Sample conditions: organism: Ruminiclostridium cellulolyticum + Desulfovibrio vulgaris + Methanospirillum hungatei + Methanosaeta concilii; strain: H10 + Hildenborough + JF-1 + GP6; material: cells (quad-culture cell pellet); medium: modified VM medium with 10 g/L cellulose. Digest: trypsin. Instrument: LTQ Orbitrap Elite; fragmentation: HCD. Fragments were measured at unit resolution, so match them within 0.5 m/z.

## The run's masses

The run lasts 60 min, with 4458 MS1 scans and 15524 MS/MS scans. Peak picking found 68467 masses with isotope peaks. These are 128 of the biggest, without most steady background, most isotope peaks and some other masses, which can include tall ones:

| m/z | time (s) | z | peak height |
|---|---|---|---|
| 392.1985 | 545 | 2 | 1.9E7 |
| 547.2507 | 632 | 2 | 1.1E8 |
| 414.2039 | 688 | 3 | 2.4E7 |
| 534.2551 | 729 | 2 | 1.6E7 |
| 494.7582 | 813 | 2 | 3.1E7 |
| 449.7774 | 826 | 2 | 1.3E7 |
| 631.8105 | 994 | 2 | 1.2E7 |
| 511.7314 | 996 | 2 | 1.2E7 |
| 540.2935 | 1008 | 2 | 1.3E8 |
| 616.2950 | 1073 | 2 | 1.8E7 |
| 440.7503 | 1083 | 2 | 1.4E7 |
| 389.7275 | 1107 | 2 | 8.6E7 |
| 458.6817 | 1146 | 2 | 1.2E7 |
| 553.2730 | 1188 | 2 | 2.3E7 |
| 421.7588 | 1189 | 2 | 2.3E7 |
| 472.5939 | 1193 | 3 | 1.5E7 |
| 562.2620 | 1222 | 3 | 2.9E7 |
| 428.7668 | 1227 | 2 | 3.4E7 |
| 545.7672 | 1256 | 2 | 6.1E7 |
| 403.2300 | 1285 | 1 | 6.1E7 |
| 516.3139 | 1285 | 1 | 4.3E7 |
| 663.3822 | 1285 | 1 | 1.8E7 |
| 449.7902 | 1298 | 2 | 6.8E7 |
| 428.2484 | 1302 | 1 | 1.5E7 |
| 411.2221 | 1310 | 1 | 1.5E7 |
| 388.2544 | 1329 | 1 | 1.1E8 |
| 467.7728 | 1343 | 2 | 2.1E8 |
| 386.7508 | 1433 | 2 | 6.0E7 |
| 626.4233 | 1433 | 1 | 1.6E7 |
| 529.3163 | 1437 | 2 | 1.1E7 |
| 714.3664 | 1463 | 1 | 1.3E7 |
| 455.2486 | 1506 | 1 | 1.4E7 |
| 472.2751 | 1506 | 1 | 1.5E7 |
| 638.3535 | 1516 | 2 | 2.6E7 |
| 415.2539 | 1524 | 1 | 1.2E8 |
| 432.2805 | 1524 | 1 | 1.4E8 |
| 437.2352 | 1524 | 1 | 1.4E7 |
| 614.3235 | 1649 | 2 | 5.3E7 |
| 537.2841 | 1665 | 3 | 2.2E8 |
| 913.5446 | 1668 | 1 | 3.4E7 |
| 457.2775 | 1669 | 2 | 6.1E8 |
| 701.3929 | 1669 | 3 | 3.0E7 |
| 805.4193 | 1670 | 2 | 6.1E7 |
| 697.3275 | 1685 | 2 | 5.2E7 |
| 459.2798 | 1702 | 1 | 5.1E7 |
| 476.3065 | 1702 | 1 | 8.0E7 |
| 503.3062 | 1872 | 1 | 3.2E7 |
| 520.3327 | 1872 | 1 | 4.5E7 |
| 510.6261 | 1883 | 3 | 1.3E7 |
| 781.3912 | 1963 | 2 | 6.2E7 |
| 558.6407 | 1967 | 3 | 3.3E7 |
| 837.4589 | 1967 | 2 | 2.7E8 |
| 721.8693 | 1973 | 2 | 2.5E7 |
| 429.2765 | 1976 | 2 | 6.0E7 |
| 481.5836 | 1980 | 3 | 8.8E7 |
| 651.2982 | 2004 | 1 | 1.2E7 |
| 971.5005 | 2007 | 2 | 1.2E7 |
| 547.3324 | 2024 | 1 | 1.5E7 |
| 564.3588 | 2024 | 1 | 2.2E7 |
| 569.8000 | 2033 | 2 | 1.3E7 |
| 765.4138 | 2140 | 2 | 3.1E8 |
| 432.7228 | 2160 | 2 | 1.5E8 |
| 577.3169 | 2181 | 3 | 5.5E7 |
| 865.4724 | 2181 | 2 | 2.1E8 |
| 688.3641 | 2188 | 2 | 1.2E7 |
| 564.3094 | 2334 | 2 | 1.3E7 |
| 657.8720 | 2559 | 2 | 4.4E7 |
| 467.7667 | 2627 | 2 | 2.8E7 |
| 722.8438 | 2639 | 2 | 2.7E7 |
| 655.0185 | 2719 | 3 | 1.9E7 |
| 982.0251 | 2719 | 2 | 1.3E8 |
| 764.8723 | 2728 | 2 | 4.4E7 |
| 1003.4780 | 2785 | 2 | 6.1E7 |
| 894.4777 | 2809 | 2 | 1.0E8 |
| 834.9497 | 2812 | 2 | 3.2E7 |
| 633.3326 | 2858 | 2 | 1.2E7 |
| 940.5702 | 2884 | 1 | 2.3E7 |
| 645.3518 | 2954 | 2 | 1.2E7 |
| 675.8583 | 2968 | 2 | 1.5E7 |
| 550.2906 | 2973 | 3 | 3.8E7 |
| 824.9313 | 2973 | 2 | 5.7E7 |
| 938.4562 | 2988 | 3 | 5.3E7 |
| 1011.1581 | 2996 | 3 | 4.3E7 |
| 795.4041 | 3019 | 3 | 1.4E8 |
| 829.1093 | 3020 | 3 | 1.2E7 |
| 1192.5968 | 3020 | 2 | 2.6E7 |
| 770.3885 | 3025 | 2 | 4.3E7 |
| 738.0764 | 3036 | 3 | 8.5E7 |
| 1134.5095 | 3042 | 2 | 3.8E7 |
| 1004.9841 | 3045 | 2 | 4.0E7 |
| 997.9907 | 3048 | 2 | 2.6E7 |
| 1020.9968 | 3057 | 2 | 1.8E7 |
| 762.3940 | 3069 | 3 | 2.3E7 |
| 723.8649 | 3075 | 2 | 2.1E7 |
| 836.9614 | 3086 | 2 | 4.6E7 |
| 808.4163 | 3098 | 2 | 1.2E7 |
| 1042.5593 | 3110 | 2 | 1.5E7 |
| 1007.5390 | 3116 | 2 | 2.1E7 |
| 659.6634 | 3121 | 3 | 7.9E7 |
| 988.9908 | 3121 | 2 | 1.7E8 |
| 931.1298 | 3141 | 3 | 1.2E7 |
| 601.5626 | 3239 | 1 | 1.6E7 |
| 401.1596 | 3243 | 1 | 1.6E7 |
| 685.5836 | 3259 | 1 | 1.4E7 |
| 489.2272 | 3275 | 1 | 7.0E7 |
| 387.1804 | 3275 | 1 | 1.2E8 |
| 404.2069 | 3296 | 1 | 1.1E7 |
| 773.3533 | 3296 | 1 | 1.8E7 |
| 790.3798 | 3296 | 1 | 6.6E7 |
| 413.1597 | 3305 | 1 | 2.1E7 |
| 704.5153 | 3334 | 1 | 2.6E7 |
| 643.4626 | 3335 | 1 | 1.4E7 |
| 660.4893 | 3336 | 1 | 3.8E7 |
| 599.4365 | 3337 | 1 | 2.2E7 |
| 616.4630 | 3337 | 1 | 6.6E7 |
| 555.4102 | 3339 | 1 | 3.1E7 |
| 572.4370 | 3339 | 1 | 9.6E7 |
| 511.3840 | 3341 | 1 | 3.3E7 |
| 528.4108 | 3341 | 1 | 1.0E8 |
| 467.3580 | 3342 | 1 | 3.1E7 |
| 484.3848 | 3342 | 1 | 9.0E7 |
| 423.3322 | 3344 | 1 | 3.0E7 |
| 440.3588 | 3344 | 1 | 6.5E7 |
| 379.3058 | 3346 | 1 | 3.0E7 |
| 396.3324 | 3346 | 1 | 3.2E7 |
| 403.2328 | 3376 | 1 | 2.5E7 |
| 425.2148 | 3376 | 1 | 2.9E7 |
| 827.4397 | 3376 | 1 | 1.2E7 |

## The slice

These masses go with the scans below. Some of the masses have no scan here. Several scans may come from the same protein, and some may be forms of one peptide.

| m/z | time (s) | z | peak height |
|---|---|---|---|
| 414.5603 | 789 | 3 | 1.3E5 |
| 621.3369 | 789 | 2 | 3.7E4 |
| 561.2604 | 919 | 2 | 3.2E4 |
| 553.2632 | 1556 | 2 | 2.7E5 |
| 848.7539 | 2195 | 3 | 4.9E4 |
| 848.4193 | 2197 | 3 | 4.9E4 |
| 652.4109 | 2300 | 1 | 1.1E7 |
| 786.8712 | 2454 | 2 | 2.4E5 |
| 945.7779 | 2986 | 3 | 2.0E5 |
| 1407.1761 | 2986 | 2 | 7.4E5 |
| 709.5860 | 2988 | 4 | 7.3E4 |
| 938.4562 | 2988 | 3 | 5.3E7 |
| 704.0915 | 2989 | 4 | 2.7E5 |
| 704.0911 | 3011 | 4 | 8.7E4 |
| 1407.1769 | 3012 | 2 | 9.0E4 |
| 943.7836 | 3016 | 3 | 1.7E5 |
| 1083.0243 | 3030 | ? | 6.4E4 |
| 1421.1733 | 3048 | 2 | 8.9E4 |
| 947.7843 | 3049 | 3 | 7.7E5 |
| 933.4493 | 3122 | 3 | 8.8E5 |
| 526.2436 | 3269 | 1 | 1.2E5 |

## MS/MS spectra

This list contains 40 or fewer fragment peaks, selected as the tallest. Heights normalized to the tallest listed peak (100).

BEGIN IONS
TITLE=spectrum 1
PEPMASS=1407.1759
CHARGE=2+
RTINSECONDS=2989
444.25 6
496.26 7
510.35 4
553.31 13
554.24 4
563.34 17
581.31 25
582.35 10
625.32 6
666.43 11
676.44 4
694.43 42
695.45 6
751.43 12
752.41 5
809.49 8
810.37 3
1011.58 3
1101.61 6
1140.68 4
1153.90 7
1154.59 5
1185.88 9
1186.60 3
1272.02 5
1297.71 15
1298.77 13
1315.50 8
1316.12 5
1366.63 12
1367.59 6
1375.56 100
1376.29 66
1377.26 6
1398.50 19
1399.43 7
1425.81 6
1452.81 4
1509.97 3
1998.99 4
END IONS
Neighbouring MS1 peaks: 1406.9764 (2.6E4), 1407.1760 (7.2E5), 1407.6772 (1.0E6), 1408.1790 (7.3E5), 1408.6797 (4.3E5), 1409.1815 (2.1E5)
Ion assignments: 496.26 -> y4, 625.32 -> y5, 809.49 -> y7, 1101.61 -> y9, 1297.71 -> y11, 1425.81 -> y12, 1185.88 -> y20 2+, 1315.50 -> y23 2+, 444.25 -> b5, 581.31 -> b6, 694.43 -> b7, 751.43 -> b8, 1011.58 -> b10, 1140.68 -> b11, 563.34 -> b6-H2O, 676.44 -> b7-H2O, 553.31 -> a6, 666.43 -> a7, 1398.50 -> precursor-H2O 2+, 582.35 -> b6 13C, 695.45 -> b7 13C, 752.41 -> b8 13C, 810.37 -> y7 13C, 1298.77 -> y11 13C
Peptide: AISATHIGPYETM[+15.9949]QPVYEAIESYAR (99%)
Source protein: Transcription activator effector binding (Ccel_3263, B8I0Z6)

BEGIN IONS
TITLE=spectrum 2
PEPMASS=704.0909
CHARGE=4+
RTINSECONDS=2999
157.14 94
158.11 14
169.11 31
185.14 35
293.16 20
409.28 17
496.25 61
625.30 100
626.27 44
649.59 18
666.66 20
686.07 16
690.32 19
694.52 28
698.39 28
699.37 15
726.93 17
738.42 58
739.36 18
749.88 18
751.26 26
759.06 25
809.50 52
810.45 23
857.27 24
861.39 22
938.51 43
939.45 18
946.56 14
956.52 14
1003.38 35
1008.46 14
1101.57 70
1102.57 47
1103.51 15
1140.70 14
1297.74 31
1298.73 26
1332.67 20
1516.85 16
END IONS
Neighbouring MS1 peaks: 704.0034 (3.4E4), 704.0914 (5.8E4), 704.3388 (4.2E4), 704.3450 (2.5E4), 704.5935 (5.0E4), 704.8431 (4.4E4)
Same neutral mass as scan 1, at another charge and at about the same time. The peaks in common include that scan's b7, b11, y4, y5, y7, y9 and y11.
Ion assignments: 409.28 -> y3, 496.25 -> y4, 625.30 -> y5, 738.42 -> y6, 809.50 -> y7, 938.51 -> y8, 1101.57 -> y9, 1297.74 -> y11, 649.59 -> y11 2+, 185.14 -> b2, 694.52 -> b7, 1140.70 -> b11, 1516.85 -> b14, 759.06 -> b14 2+, 857.27 -> b16 2+, 1003.38 -> b18 2+, 686.07 -> b13-H2O 2+, 749.88 -> b14-H2O 2+, 157.14 -> a2 or y1-H2O, 626.27 -> y5 13C, 739.36 -> y6 13C, 810.45 -> y7 13C, 939.45 -> y8 13C, 1102.57 -> y9 13C, 1298.73 -> y11 13C
Peptide: AISATHIGPYETM[+15.9949]QPVYEAIESYAR (99%)
Source protein: Transcription activator effector binding (Ccel_3263, B8I0Z6)

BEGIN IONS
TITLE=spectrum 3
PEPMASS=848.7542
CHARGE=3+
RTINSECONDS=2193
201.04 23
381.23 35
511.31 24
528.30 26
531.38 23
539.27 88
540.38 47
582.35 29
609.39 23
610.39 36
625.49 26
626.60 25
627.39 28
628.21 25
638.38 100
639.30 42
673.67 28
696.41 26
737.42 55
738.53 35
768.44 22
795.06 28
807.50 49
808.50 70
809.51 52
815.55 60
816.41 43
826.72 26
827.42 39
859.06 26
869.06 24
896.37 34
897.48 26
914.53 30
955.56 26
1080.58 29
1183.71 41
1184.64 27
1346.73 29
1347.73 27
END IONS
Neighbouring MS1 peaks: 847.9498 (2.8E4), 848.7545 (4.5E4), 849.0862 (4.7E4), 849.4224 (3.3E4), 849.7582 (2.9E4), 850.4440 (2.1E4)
Ion assignments: 381.23 -> y3, 539.27 -> y5, 638.38 -> y6, 737.42 -> y7, 808.50 -> y8, 955.56 -> y9, 1183.71 -> y11, 1346.73 -> y12, 673.67 -> y12 2+, 815.55 -> y15 2+, 859.06 -> y16 2+, 528.30 -> b6, 627.39 -> b7, 827.42 -> b9, 914.53 -> b10, 795.06 -> b16 2+, 511.31 -> b6-NH3, 609.39 -> b7-H2O, 610.39 -> b7-NH3, 1080.58 -> b12-H2O, 639.30 -> y6 13C, 1184.64 -> y11 13C, 1347.73 -> y12 13C
Peptide: ISVGGNVEASPSVYNNM[+15.9949]AVVGTYAK as its M+1 isotope (99%)
Source protein: Pyrrolo-quinoline quinone (Ccel_2464, B8I628)

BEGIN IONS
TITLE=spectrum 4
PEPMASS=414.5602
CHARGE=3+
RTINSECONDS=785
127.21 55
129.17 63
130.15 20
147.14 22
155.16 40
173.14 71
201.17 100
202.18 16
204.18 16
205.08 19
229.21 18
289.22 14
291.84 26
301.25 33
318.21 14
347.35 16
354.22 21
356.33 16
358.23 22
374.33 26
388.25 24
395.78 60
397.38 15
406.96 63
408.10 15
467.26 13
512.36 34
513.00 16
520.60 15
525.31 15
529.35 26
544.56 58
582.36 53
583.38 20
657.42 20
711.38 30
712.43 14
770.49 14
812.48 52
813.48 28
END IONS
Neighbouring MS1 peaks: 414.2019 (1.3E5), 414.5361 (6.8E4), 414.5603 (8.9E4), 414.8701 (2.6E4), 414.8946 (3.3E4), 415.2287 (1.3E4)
Ion assignments: 147.14 -> y1, 358.23 -> y3, 529.35 -> y5, 657.42 -> y6, 544.56 -> y10 2+, 395.78 -> y11 3+, 155.16 -> b2, 129.17 -> y1-H2O, 127.21 -> a2, 770.49 -> y7 or b8
Peptide: GPGM[+15.9949]ILKGNPNK (99%)
Source protein: Transcription activator effector binding (Ccel_3263, B8I0Z6)

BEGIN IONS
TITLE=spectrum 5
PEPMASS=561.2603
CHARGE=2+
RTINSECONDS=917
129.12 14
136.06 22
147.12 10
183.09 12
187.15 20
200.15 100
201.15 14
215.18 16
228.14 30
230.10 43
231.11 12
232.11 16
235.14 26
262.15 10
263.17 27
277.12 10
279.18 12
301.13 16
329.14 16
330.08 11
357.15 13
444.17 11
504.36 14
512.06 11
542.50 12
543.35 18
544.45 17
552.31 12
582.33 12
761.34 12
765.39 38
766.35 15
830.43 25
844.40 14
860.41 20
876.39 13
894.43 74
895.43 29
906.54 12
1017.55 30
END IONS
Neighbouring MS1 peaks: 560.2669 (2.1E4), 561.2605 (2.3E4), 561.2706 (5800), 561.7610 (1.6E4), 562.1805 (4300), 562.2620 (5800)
Ion assignments: 147.12 -> y1, 262.15 -> y2, 765.39 -> y6, 894.43 -> y7, 228.14 -> b2, 357.15 -> b3, 860.41 -> b7, 129.12 -> y1-H2O, 876.39 -> y7-H2O, 582.33 -> b5-H2O, 200.15 -> a2, 329.14 -> a3, 504.36 -> y8 2+ or y4-H2O, 552.31 -> precursor-H2O 2+, 766.35 -> y6 13C, 895.43 -> y7 13C
Peptide: NLENEM[+15.9949]LDK (99%)
Source protein: Hydro-lyase, Fe-S type, tartrate/fumarate subfamily, alpha subunit (Ccel_2422, B8I5L6)

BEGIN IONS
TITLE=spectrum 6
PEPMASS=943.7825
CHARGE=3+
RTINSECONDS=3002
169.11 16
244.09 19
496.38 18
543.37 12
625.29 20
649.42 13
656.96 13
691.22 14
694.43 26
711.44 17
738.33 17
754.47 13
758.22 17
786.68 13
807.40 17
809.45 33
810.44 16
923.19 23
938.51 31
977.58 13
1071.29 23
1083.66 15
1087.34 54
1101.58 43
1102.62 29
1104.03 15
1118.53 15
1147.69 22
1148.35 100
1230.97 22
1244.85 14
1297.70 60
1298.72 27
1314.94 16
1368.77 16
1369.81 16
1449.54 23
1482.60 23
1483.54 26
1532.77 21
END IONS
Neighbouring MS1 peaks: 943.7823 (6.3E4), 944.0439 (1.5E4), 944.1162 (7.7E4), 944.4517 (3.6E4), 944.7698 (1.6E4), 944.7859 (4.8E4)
Ion assignments: 496.38 -> y4, 625.29 -> y5, 738.33 -> y6, 809.45 -> y7, 938.51 -> y8, 1101.58 -> y9, 1297.70 -> y11, 649.42 -> y11 2+, 694.43 -> b7, 1532.77 -> b14, 810.44 -> y7 13C, 1102.62 -> y9 13C, 1298.72 -> y11 13C
Peptide: AISATHIGPYETM[+31.9898]QPVYEAIESYAR (35%)
Source protein: Transcription activator effector binding (Ccel_3263, B8I0Z6), if the peptide is right

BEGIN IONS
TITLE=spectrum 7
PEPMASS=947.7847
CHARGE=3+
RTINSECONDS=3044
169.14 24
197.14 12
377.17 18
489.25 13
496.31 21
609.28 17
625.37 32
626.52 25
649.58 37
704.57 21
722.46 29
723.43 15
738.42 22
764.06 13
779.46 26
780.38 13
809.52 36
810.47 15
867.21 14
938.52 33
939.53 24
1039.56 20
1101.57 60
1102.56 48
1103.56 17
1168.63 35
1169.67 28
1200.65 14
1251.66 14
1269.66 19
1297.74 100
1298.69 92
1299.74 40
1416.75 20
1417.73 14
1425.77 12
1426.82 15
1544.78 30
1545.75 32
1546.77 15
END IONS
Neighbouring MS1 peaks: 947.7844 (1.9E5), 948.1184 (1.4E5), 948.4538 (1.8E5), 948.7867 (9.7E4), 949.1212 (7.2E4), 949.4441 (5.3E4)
Ion assignments: 496.31 -> y4, 625.37 -> y5, 738.42 -> y6, 809.52 -> y7, 938.52 -> y8, 1101.57 -> y9, 1200.65 -> y10, 1297.74 -> y11, 649.58 -> y11 2+, 1425.77 -> y12, 609.28 -> b6, 722.46 -> b7, 779.46 -> b8, 1039.56 -> b10, 1168.63 -> b11, 1269.66 -> b12, 1416.75 -> b13, 1544.78 -> b14, 1251.66 -> b12-H2O, 764.06 -> b14-H2O 2+, 704.57 -> y12-H2O 2+ or b7-H2O, 723.43 -> b7 13C, 780.38 -> b8 13C, 810.47 -> y7 13C, 939.53 -> y8 13C, 1102.56 -> y9 13C, 1169.67 -> b11 13C, 1417.73 -> b13 13C, 1545.75 -> b14 13C
Peptide: [+27.9949]-AISATHIGPYETM[+15.9949]QPVYEAIESYAR (40%)
Source protein: Transcription activator effector binding (Ccel_3263, B8I0Z6), if the peptide is right

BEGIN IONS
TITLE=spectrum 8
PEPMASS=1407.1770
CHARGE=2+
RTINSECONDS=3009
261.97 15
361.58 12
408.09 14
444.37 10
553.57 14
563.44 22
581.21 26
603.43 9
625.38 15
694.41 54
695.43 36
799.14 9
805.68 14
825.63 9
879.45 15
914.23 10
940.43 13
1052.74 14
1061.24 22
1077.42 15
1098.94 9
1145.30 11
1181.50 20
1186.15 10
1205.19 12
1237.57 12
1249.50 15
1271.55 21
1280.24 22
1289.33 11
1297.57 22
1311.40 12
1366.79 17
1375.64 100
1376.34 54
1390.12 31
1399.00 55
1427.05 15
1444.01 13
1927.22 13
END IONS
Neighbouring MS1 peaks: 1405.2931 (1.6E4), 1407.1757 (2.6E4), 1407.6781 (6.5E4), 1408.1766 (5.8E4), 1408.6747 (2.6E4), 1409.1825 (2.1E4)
Same precursor as scan 1 and at about the same time. Recurring here: scan 1's b5, b6, b7, y5 and y11.
Ion assignments: 625.38 -> y5, 1297.57 -> y11, 1271.55 -> y22 2+, 444.37 -> b5, 581.21 -> b6, 694.41 -> b7, 563.44 -> b6-H2O, 1399.00 -> precursor-NH3 2+
Peptide: AISATHIGPYETM[+15.9949]QPVYEAIESYAR (90%)
Source protein: Transcription activator effector binding (Ccel_3263, B8I0Z6)

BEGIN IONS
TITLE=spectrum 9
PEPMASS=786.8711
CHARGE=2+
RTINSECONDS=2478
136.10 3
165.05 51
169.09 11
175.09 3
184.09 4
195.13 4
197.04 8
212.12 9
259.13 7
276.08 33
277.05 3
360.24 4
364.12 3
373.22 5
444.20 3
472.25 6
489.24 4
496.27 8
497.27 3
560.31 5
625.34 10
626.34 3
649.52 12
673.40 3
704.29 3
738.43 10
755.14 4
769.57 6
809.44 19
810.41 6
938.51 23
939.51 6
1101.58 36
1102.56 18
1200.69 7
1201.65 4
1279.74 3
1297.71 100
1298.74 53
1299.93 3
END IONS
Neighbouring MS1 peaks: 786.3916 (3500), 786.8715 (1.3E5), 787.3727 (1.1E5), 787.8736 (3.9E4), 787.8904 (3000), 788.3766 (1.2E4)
Compared with scan 2, this peptide measures about 1240.61 Da lighter. The peaks in common include scan 2's y4, y5, y6, y7, y8, y9, y11 and y11 2+. Shifted by that mass: that scan's b14 to 276.08 (b2 here).
Ion assignments: 175.09 -> y1, 496.27 -> y4, 625.34 -> y5, 738.43 -> y6, 809.44 -> y7, 938.51 -> y8, 1101.58 -> y9, 1200.69 -> y10, 1297.71 -> y11, 649.52 -> y11 2+, 276.08 -> b2, 373.22 -> b3, 472.25 -> b4, 1279.74 -> y11-H2O, 259.13 -> b2-NH3, 444.20 -> a4, 136.10 -> imm Y, 497.27 -> y4 13C, 626.34 -> y5 13C, 810.41 -> y7 13C, 939.51 -> y8 13C, 1102.56 -> y9 13C, 1201.65 -> y10 13C, 1298.74 -> y11 13C
Peptide: M[+15.9949]QPVYEAIESYAR (99%)
Source protein: Transcription activator effector binding (Ccel_3263, B8I0Z6)

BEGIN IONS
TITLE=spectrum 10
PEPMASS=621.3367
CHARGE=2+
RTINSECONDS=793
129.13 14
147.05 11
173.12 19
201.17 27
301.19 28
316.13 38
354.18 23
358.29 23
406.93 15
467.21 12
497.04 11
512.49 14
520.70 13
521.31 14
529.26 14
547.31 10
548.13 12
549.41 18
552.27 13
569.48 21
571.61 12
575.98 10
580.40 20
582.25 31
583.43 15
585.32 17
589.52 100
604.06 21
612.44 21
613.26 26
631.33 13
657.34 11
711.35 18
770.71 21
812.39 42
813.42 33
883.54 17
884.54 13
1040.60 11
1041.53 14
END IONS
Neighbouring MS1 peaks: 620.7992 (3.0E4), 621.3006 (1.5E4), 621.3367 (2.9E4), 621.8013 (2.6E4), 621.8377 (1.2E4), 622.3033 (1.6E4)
The same neutral mass as scan 4, at another charge and at about the same time. Shared peaks include that scan's y1, y3, y5 and y6.
Ion assignments: 147.05 -> y1, 358.29 -> y3, 529.26 -> y5, 657.34 -> y6, 883.54 -> y8, 585.32 -> b6, 129.13 -> y1-H2O, 770.71 -> y7 or b8, 612.44 -> precursor-H2O 2+
Peptide: GPGM[+15.9949]ILKGNPNK (98%)
Source protein: Transcription activator effector binding (Ccel_3263, B8I0Z6)

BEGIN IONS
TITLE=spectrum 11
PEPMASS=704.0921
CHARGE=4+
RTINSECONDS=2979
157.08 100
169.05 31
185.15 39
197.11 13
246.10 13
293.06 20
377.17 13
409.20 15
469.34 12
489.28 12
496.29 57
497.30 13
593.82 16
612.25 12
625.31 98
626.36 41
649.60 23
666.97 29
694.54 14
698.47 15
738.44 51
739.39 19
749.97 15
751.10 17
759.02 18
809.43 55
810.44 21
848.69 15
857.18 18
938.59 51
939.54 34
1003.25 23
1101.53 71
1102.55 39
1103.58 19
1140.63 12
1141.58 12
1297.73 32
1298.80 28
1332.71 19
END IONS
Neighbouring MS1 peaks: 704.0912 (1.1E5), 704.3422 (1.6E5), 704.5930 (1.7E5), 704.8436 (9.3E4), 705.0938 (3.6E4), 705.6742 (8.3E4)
The same neutral mass as scan 8, in a different charge state. The peaks in common include that scan's b7, y5 and y11.
Ion assignments: 246.10 -> y2, 409.20 -> y3, 496.29 -> y4, 625.31 -> y5, 738.44 -> y6, 809.43 -> y7, 1101.53 -> y9, 1297.73 -> y11, 649.60 -> y11 2+, 185.15 -> b2, 694.54 -> b7, 1140.63 -> b11, 759.02 -> b14 2+, 857.18 -> b16 2+, 1003.25 -> b18 2+, 612.25 -> b12-H2O 2+, 749.97 -> b14-H2O 2+, 157.08 -> y1-H2O or a2, 938.59 -> b17 2+ or y8, 497.30 -> y4 13C, 626.36 -> y5 13C, 739.39 -> y6 13C, 810.44 -> y7 13C, 1102.55 -> y9 13C, 1298.80 -> y11 13C
Peptide: AISATHIGPYETM[+15.9949]QPVYEAIESYAR (99%)
Source protein: Transcription activator effector binding (Ccel_3263, B8I0Z6)

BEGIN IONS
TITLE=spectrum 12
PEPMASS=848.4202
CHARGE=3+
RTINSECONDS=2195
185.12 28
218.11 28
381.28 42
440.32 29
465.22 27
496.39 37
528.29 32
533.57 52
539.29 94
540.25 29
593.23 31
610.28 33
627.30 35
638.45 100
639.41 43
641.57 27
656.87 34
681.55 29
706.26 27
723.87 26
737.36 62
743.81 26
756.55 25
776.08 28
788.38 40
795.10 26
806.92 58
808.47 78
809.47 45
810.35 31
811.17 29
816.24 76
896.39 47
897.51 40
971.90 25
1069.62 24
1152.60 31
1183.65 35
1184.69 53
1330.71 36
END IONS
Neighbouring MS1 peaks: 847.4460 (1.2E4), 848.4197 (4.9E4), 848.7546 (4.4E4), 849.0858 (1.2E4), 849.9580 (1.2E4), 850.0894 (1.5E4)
Ion assignments: 218.11 -> y2, 381.28 -> y3, 539.29 -> y5, 638.45 -> y6, 737.36 -> y7, 808.47 -> y8, 1069.62 -> y10, 1183.65 -> y11, 528.29 -> b6, 627.30 -> b7, 756.55 -> b8, 795.10 -> b16 2+, 465.22 -> y4-NH3, 896.39 -> b10-H2O, 540.25 -> y5 13C, 639.41 -> y6 13C, 809.47 -> y8 13C
Peptide: ISVGGNVEASPSVYNNM[+15.9949]AVVGTYAK (90%)
Source protein: Pyrrolo-quinoline quinone (Ccel_2464, B8I628)

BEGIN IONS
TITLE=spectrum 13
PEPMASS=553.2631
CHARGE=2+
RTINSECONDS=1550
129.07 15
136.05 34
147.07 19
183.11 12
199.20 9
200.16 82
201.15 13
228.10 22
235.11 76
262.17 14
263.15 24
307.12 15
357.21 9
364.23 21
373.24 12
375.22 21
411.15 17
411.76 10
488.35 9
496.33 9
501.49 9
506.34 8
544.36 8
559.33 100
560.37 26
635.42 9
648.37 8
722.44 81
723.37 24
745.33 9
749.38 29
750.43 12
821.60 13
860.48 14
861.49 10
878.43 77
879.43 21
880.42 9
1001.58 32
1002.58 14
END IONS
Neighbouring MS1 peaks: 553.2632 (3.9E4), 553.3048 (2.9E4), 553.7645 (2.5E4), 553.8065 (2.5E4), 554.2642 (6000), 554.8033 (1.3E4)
Compared with scan 5, the neutral mass is about 15.99 Da lighter. The peaks in common include scan 5's b2, b3, y1 and y2. Moved by the same mass: that scan's y6 to 749.38, y7 to 878.43.
Ion assignments: 147.07 -> y1, 262.17 -> y2, 375.22 -> y3, 506.34 -> y4, 635.42 -> y5, 749.38 -> y6, 878.43 -> y7, 496.33 -> y8 2+, 228.10 -> b2, 357.21 -> b3, 129.07 -> y1-H2O, 200.16 -> a2, 544.36 -> precursor-H2O 2+, 750.43 -> y6 13C, 879.43 -> y7 13C
Peptide: NLENEMLDK (99%)
Source protein: Hydro-lyase, Fe-S type, tartrate/fumarate subfamily, alpha subunit (Ccel_2422, B8I5L6)

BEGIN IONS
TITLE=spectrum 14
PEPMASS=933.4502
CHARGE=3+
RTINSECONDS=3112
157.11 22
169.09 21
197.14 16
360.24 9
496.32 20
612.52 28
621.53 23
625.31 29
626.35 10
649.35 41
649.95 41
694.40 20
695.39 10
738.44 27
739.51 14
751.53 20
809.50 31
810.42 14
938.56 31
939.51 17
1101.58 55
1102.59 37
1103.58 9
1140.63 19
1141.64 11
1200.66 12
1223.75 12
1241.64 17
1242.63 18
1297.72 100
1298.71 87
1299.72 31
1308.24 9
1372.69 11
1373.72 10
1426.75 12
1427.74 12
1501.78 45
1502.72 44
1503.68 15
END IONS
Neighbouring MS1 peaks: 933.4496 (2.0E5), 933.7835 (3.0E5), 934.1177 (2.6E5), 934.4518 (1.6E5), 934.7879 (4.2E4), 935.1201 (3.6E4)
Against scan 2, the neutral mass is about 15.01 Da lighter. The peaks in common include that scan's y4, y5, y6, y7, y8, y9, y11 and y11 2+. Shifted by that mass: that scan's b14 to 1501.78.
Ion assignments: 496.32 -> y4, 625.31 -> y5, 738.44 -> y6, 809.50 -> y7, 938.56 -> y8, 1101.58 -> y9, 1200.66 -> y10, 1297.72 -> y11, 649.35 -> y11 2+, 1426.75 -> y12, 694.40 -> b7, 1140.63 -> b11, 1241.64 -> b12, 621.53 -> b12 2+, 1372.69 -> b13, 1501.78 -> b14, 1223.75 -> b12-H2O, 612.52 -> b12-H2O 2+, 157.11 -> a2 or y1-H2O, 751.53 -> b8 or b14 2+, 626.35 -> y5 13C, 695.39 -> b7 13C, 739.51 -> y6 13C, 810.42 -> y7 13C, 939.51 -> y8 13C, 1102.59 -> y9 13C, 1141.64 -> b11 13C, 1298.71 -> y11 13C, 1373.72 -> b13 13C, 1427.74 -> y12 13C, 1502.72 -> b14 13C
Peptide: AISATHIGPYETMQ[+0.9840]PVYEAIESYAR (95%)
Source protein: Transcription activator effector binding (Ccel_3263, B8I0Z6)

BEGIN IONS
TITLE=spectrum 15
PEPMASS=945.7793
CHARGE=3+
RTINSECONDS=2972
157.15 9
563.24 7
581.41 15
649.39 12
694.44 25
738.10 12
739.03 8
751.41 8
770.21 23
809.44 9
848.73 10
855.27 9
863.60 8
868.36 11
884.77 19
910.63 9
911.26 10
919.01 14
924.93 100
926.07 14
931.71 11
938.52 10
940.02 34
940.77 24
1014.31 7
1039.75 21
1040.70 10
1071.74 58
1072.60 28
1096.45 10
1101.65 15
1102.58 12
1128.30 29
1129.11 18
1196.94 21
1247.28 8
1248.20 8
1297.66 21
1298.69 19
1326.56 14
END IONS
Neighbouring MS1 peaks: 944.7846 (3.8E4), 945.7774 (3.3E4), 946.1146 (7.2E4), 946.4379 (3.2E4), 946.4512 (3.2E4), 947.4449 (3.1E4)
Relative to scan 8, this peptide measures about 21.98 Da heavier. The peaks in common include scan 8's b6, b7 and y11.
Ion assignments: 809.44 -> y7, 938.52 -> y8, 1101.65 -> y9, 1297.66 -> y11, 649.39 -> y11 2+, 1071.74 -> y18 2+, 1128.30 -> y19 2+, 1196.94 -> y20 2+, 1247.28 -> y21 2+, 1326.56 -> y23 2+, 884.77 -> y23 3+, 581.41 -> b6, 694.44 -> b7, 751.41 -> b8, 848.73 -> b9, 770.21 -> b14 2+, 868.36 -> b16 2+, 1014.31 -> b18 2+, 563.24 -> b6-H2O, 157.15 -> a2 or y1-H2O, 940.02 -> precursor-H2O 3+, 1102.58 -> y9 13C, 1298.69 -> y11 13C
Peptide: AISATHIGPYETM[+15.9949]QPVYEAIESYAR with a sodium ion in place of a proton (+21.982 Da); the site is not settled (90%)
Source protein: Transcription activator effector binding (Ccel_3263, B8I0Z6)

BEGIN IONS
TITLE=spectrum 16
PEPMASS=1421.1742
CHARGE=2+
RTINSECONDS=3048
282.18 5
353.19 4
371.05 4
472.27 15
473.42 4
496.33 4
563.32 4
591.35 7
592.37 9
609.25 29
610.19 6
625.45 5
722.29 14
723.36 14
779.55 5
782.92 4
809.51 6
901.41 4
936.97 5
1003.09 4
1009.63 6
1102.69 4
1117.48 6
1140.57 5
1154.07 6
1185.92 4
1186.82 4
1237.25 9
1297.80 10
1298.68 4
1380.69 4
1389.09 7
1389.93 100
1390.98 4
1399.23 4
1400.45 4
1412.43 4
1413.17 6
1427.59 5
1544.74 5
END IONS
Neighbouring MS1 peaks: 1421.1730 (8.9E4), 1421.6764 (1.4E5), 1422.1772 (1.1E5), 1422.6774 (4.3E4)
Ion assignments: 496.33 -> y4, 625.45 -> y5, 809.51 -> y7, 1297.80 -> y11, 371.05 -> b4, 472.27 -> b5, 609.25 -> b6, 722.29 -> b7, 779.55 -> b8, 1544.74 -> b14, 282.18 -> b3-H2O, 353.19 -> b4-H2O, 591.35 -> b6-H2O, 592.37 -> b6-NH3, 1140.57 -> a11, 1412.43 -> precursor-H2O 2+, 473.42 -> b5 13C, 610.19 -> b6 13C, 1298.68 -> y11 13C
Peptide: [+27.9949]-AISATHIGPYETM[+15.9949]QPVYEAIESYAR (40%)
Source protein: Transcription activator effector binding (Ccel_3263, B8I0Z6), if the peptide is right

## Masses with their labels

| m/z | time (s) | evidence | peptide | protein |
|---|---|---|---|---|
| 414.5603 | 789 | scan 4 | GPGM[+15.9949]ILKGNPNK | Transcription activator effector binding (B8I0Z6) |
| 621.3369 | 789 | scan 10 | GPGM[+15.9949]ILKGNPNK | Transcription activator effector binding (B8I0Z6) |
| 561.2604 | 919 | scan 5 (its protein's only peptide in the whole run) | NLENEM[+15.9949]LDK | Hydro-lyase, Fe-S type, tartrate/fumarate subfamily, alpha subunit (B8I5L6) (rests on one peptide) |
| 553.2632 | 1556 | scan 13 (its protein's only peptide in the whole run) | NLENEMLDK | Hydro-lyase, Fe-S type, tartrate/fumarate subfamily, alpha subunit (B8I5L6) (rests on one peptide) |
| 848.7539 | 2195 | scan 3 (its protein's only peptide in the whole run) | ISVGGNVEASPSVYNNM[+15.9949]AVVGTYAK as its M+1 isotope | Pyrrolo-quinoline quinone (B8I628) (rests on one peptide) |
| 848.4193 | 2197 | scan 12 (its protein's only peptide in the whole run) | ISVGGNVEASPSVYNNM[+15.9949]AVVGTYAK | Pyrrolo-quinoline quinone (B8I628) (rests on one peptide) |
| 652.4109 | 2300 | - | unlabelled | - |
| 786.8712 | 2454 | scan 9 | M[+15.9949]QPVYEAIESYAR | Transcription activator effector binding (B8I0Z6) |
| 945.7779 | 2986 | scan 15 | AISATHIGPYETM[+15.9949]QPVYEAIESYAR, carrying a sodium ion in place of a proton (+21.982 Da) at an undetermined site | Transcription activator effector binding (B8I0Z6) |
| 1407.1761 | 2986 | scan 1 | AISATHIGPYETM[+15.9949]QPVYEAIESYAR | Transcription activator effector binding (B8I0Z6) |
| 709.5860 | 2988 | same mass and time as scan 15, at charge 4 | AISATHIGPYETM[+15.9949]QPVYEAIESYAR, carrying a sodium ion in place of a proton (+21.982 Da) at an undetermined site | Transcription activator effector binding (B8I0Z6) |
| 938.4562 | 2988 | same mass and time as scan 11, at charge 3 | AISATHIGPYETM[+15.9949]QPVYEAIESYAR | Transcription activator effector binding (B8I0Z6) |
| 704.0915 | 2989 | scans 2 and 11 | AISATHIGPYETM[+15.9949]QPVYEAIESYAR | Transcription activator effector binding (B8I0Z6) |
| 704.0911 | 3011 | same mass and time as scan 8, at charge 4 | AISATHIGPYETM[+15.9949]QPVYEAIESYAR | Transcription activator effector binding (B8I0Z6) |
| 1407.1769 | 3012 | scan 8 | AISATHIGPYETM[+15.9949]QPVYEAIESYAR | Transcription activator effector binding (B8I0Z6) |
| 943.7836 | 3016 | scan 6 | AISATHIGPYETM[+31.9898]QPVYEAIESYAR (only a guess) | Transcription activator effector binding (B8I0Z6), if the peptide is right |
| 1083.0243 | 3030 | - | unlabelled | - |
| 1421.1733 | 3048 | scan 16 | [+27.9949]-AISATHIGPYETM[+15.9949]QPVYEAIESYAR (only a guess) | Transcription activator effector binding (B8I0Z6), if the peptide is right |
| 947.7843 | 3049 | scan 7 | [+27.9949]-AISATHIGPYETM[+15.9949]QPVYEAIESYAR (only a guess) | Transcription activator effector binding (B8I0Z6), if the peptide is right |
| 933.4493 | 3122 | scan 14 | AISATHIGPYETMQ[+0.9840]PVYEAIESYAR | Transcription activator effector binding (B8I0Z6) |
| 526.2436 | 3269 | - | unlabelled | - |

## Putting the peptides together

- Scans 1, 2, 4, 8, 9, 10, 11, 14 and 15: 3 peptides of Transcription activator effector binding (Ccel_3263, B8I0Z6). These scans cover residues 87-111 and 128-139 of its 151 residues. Scans 6, 7 and 16 may belong here too.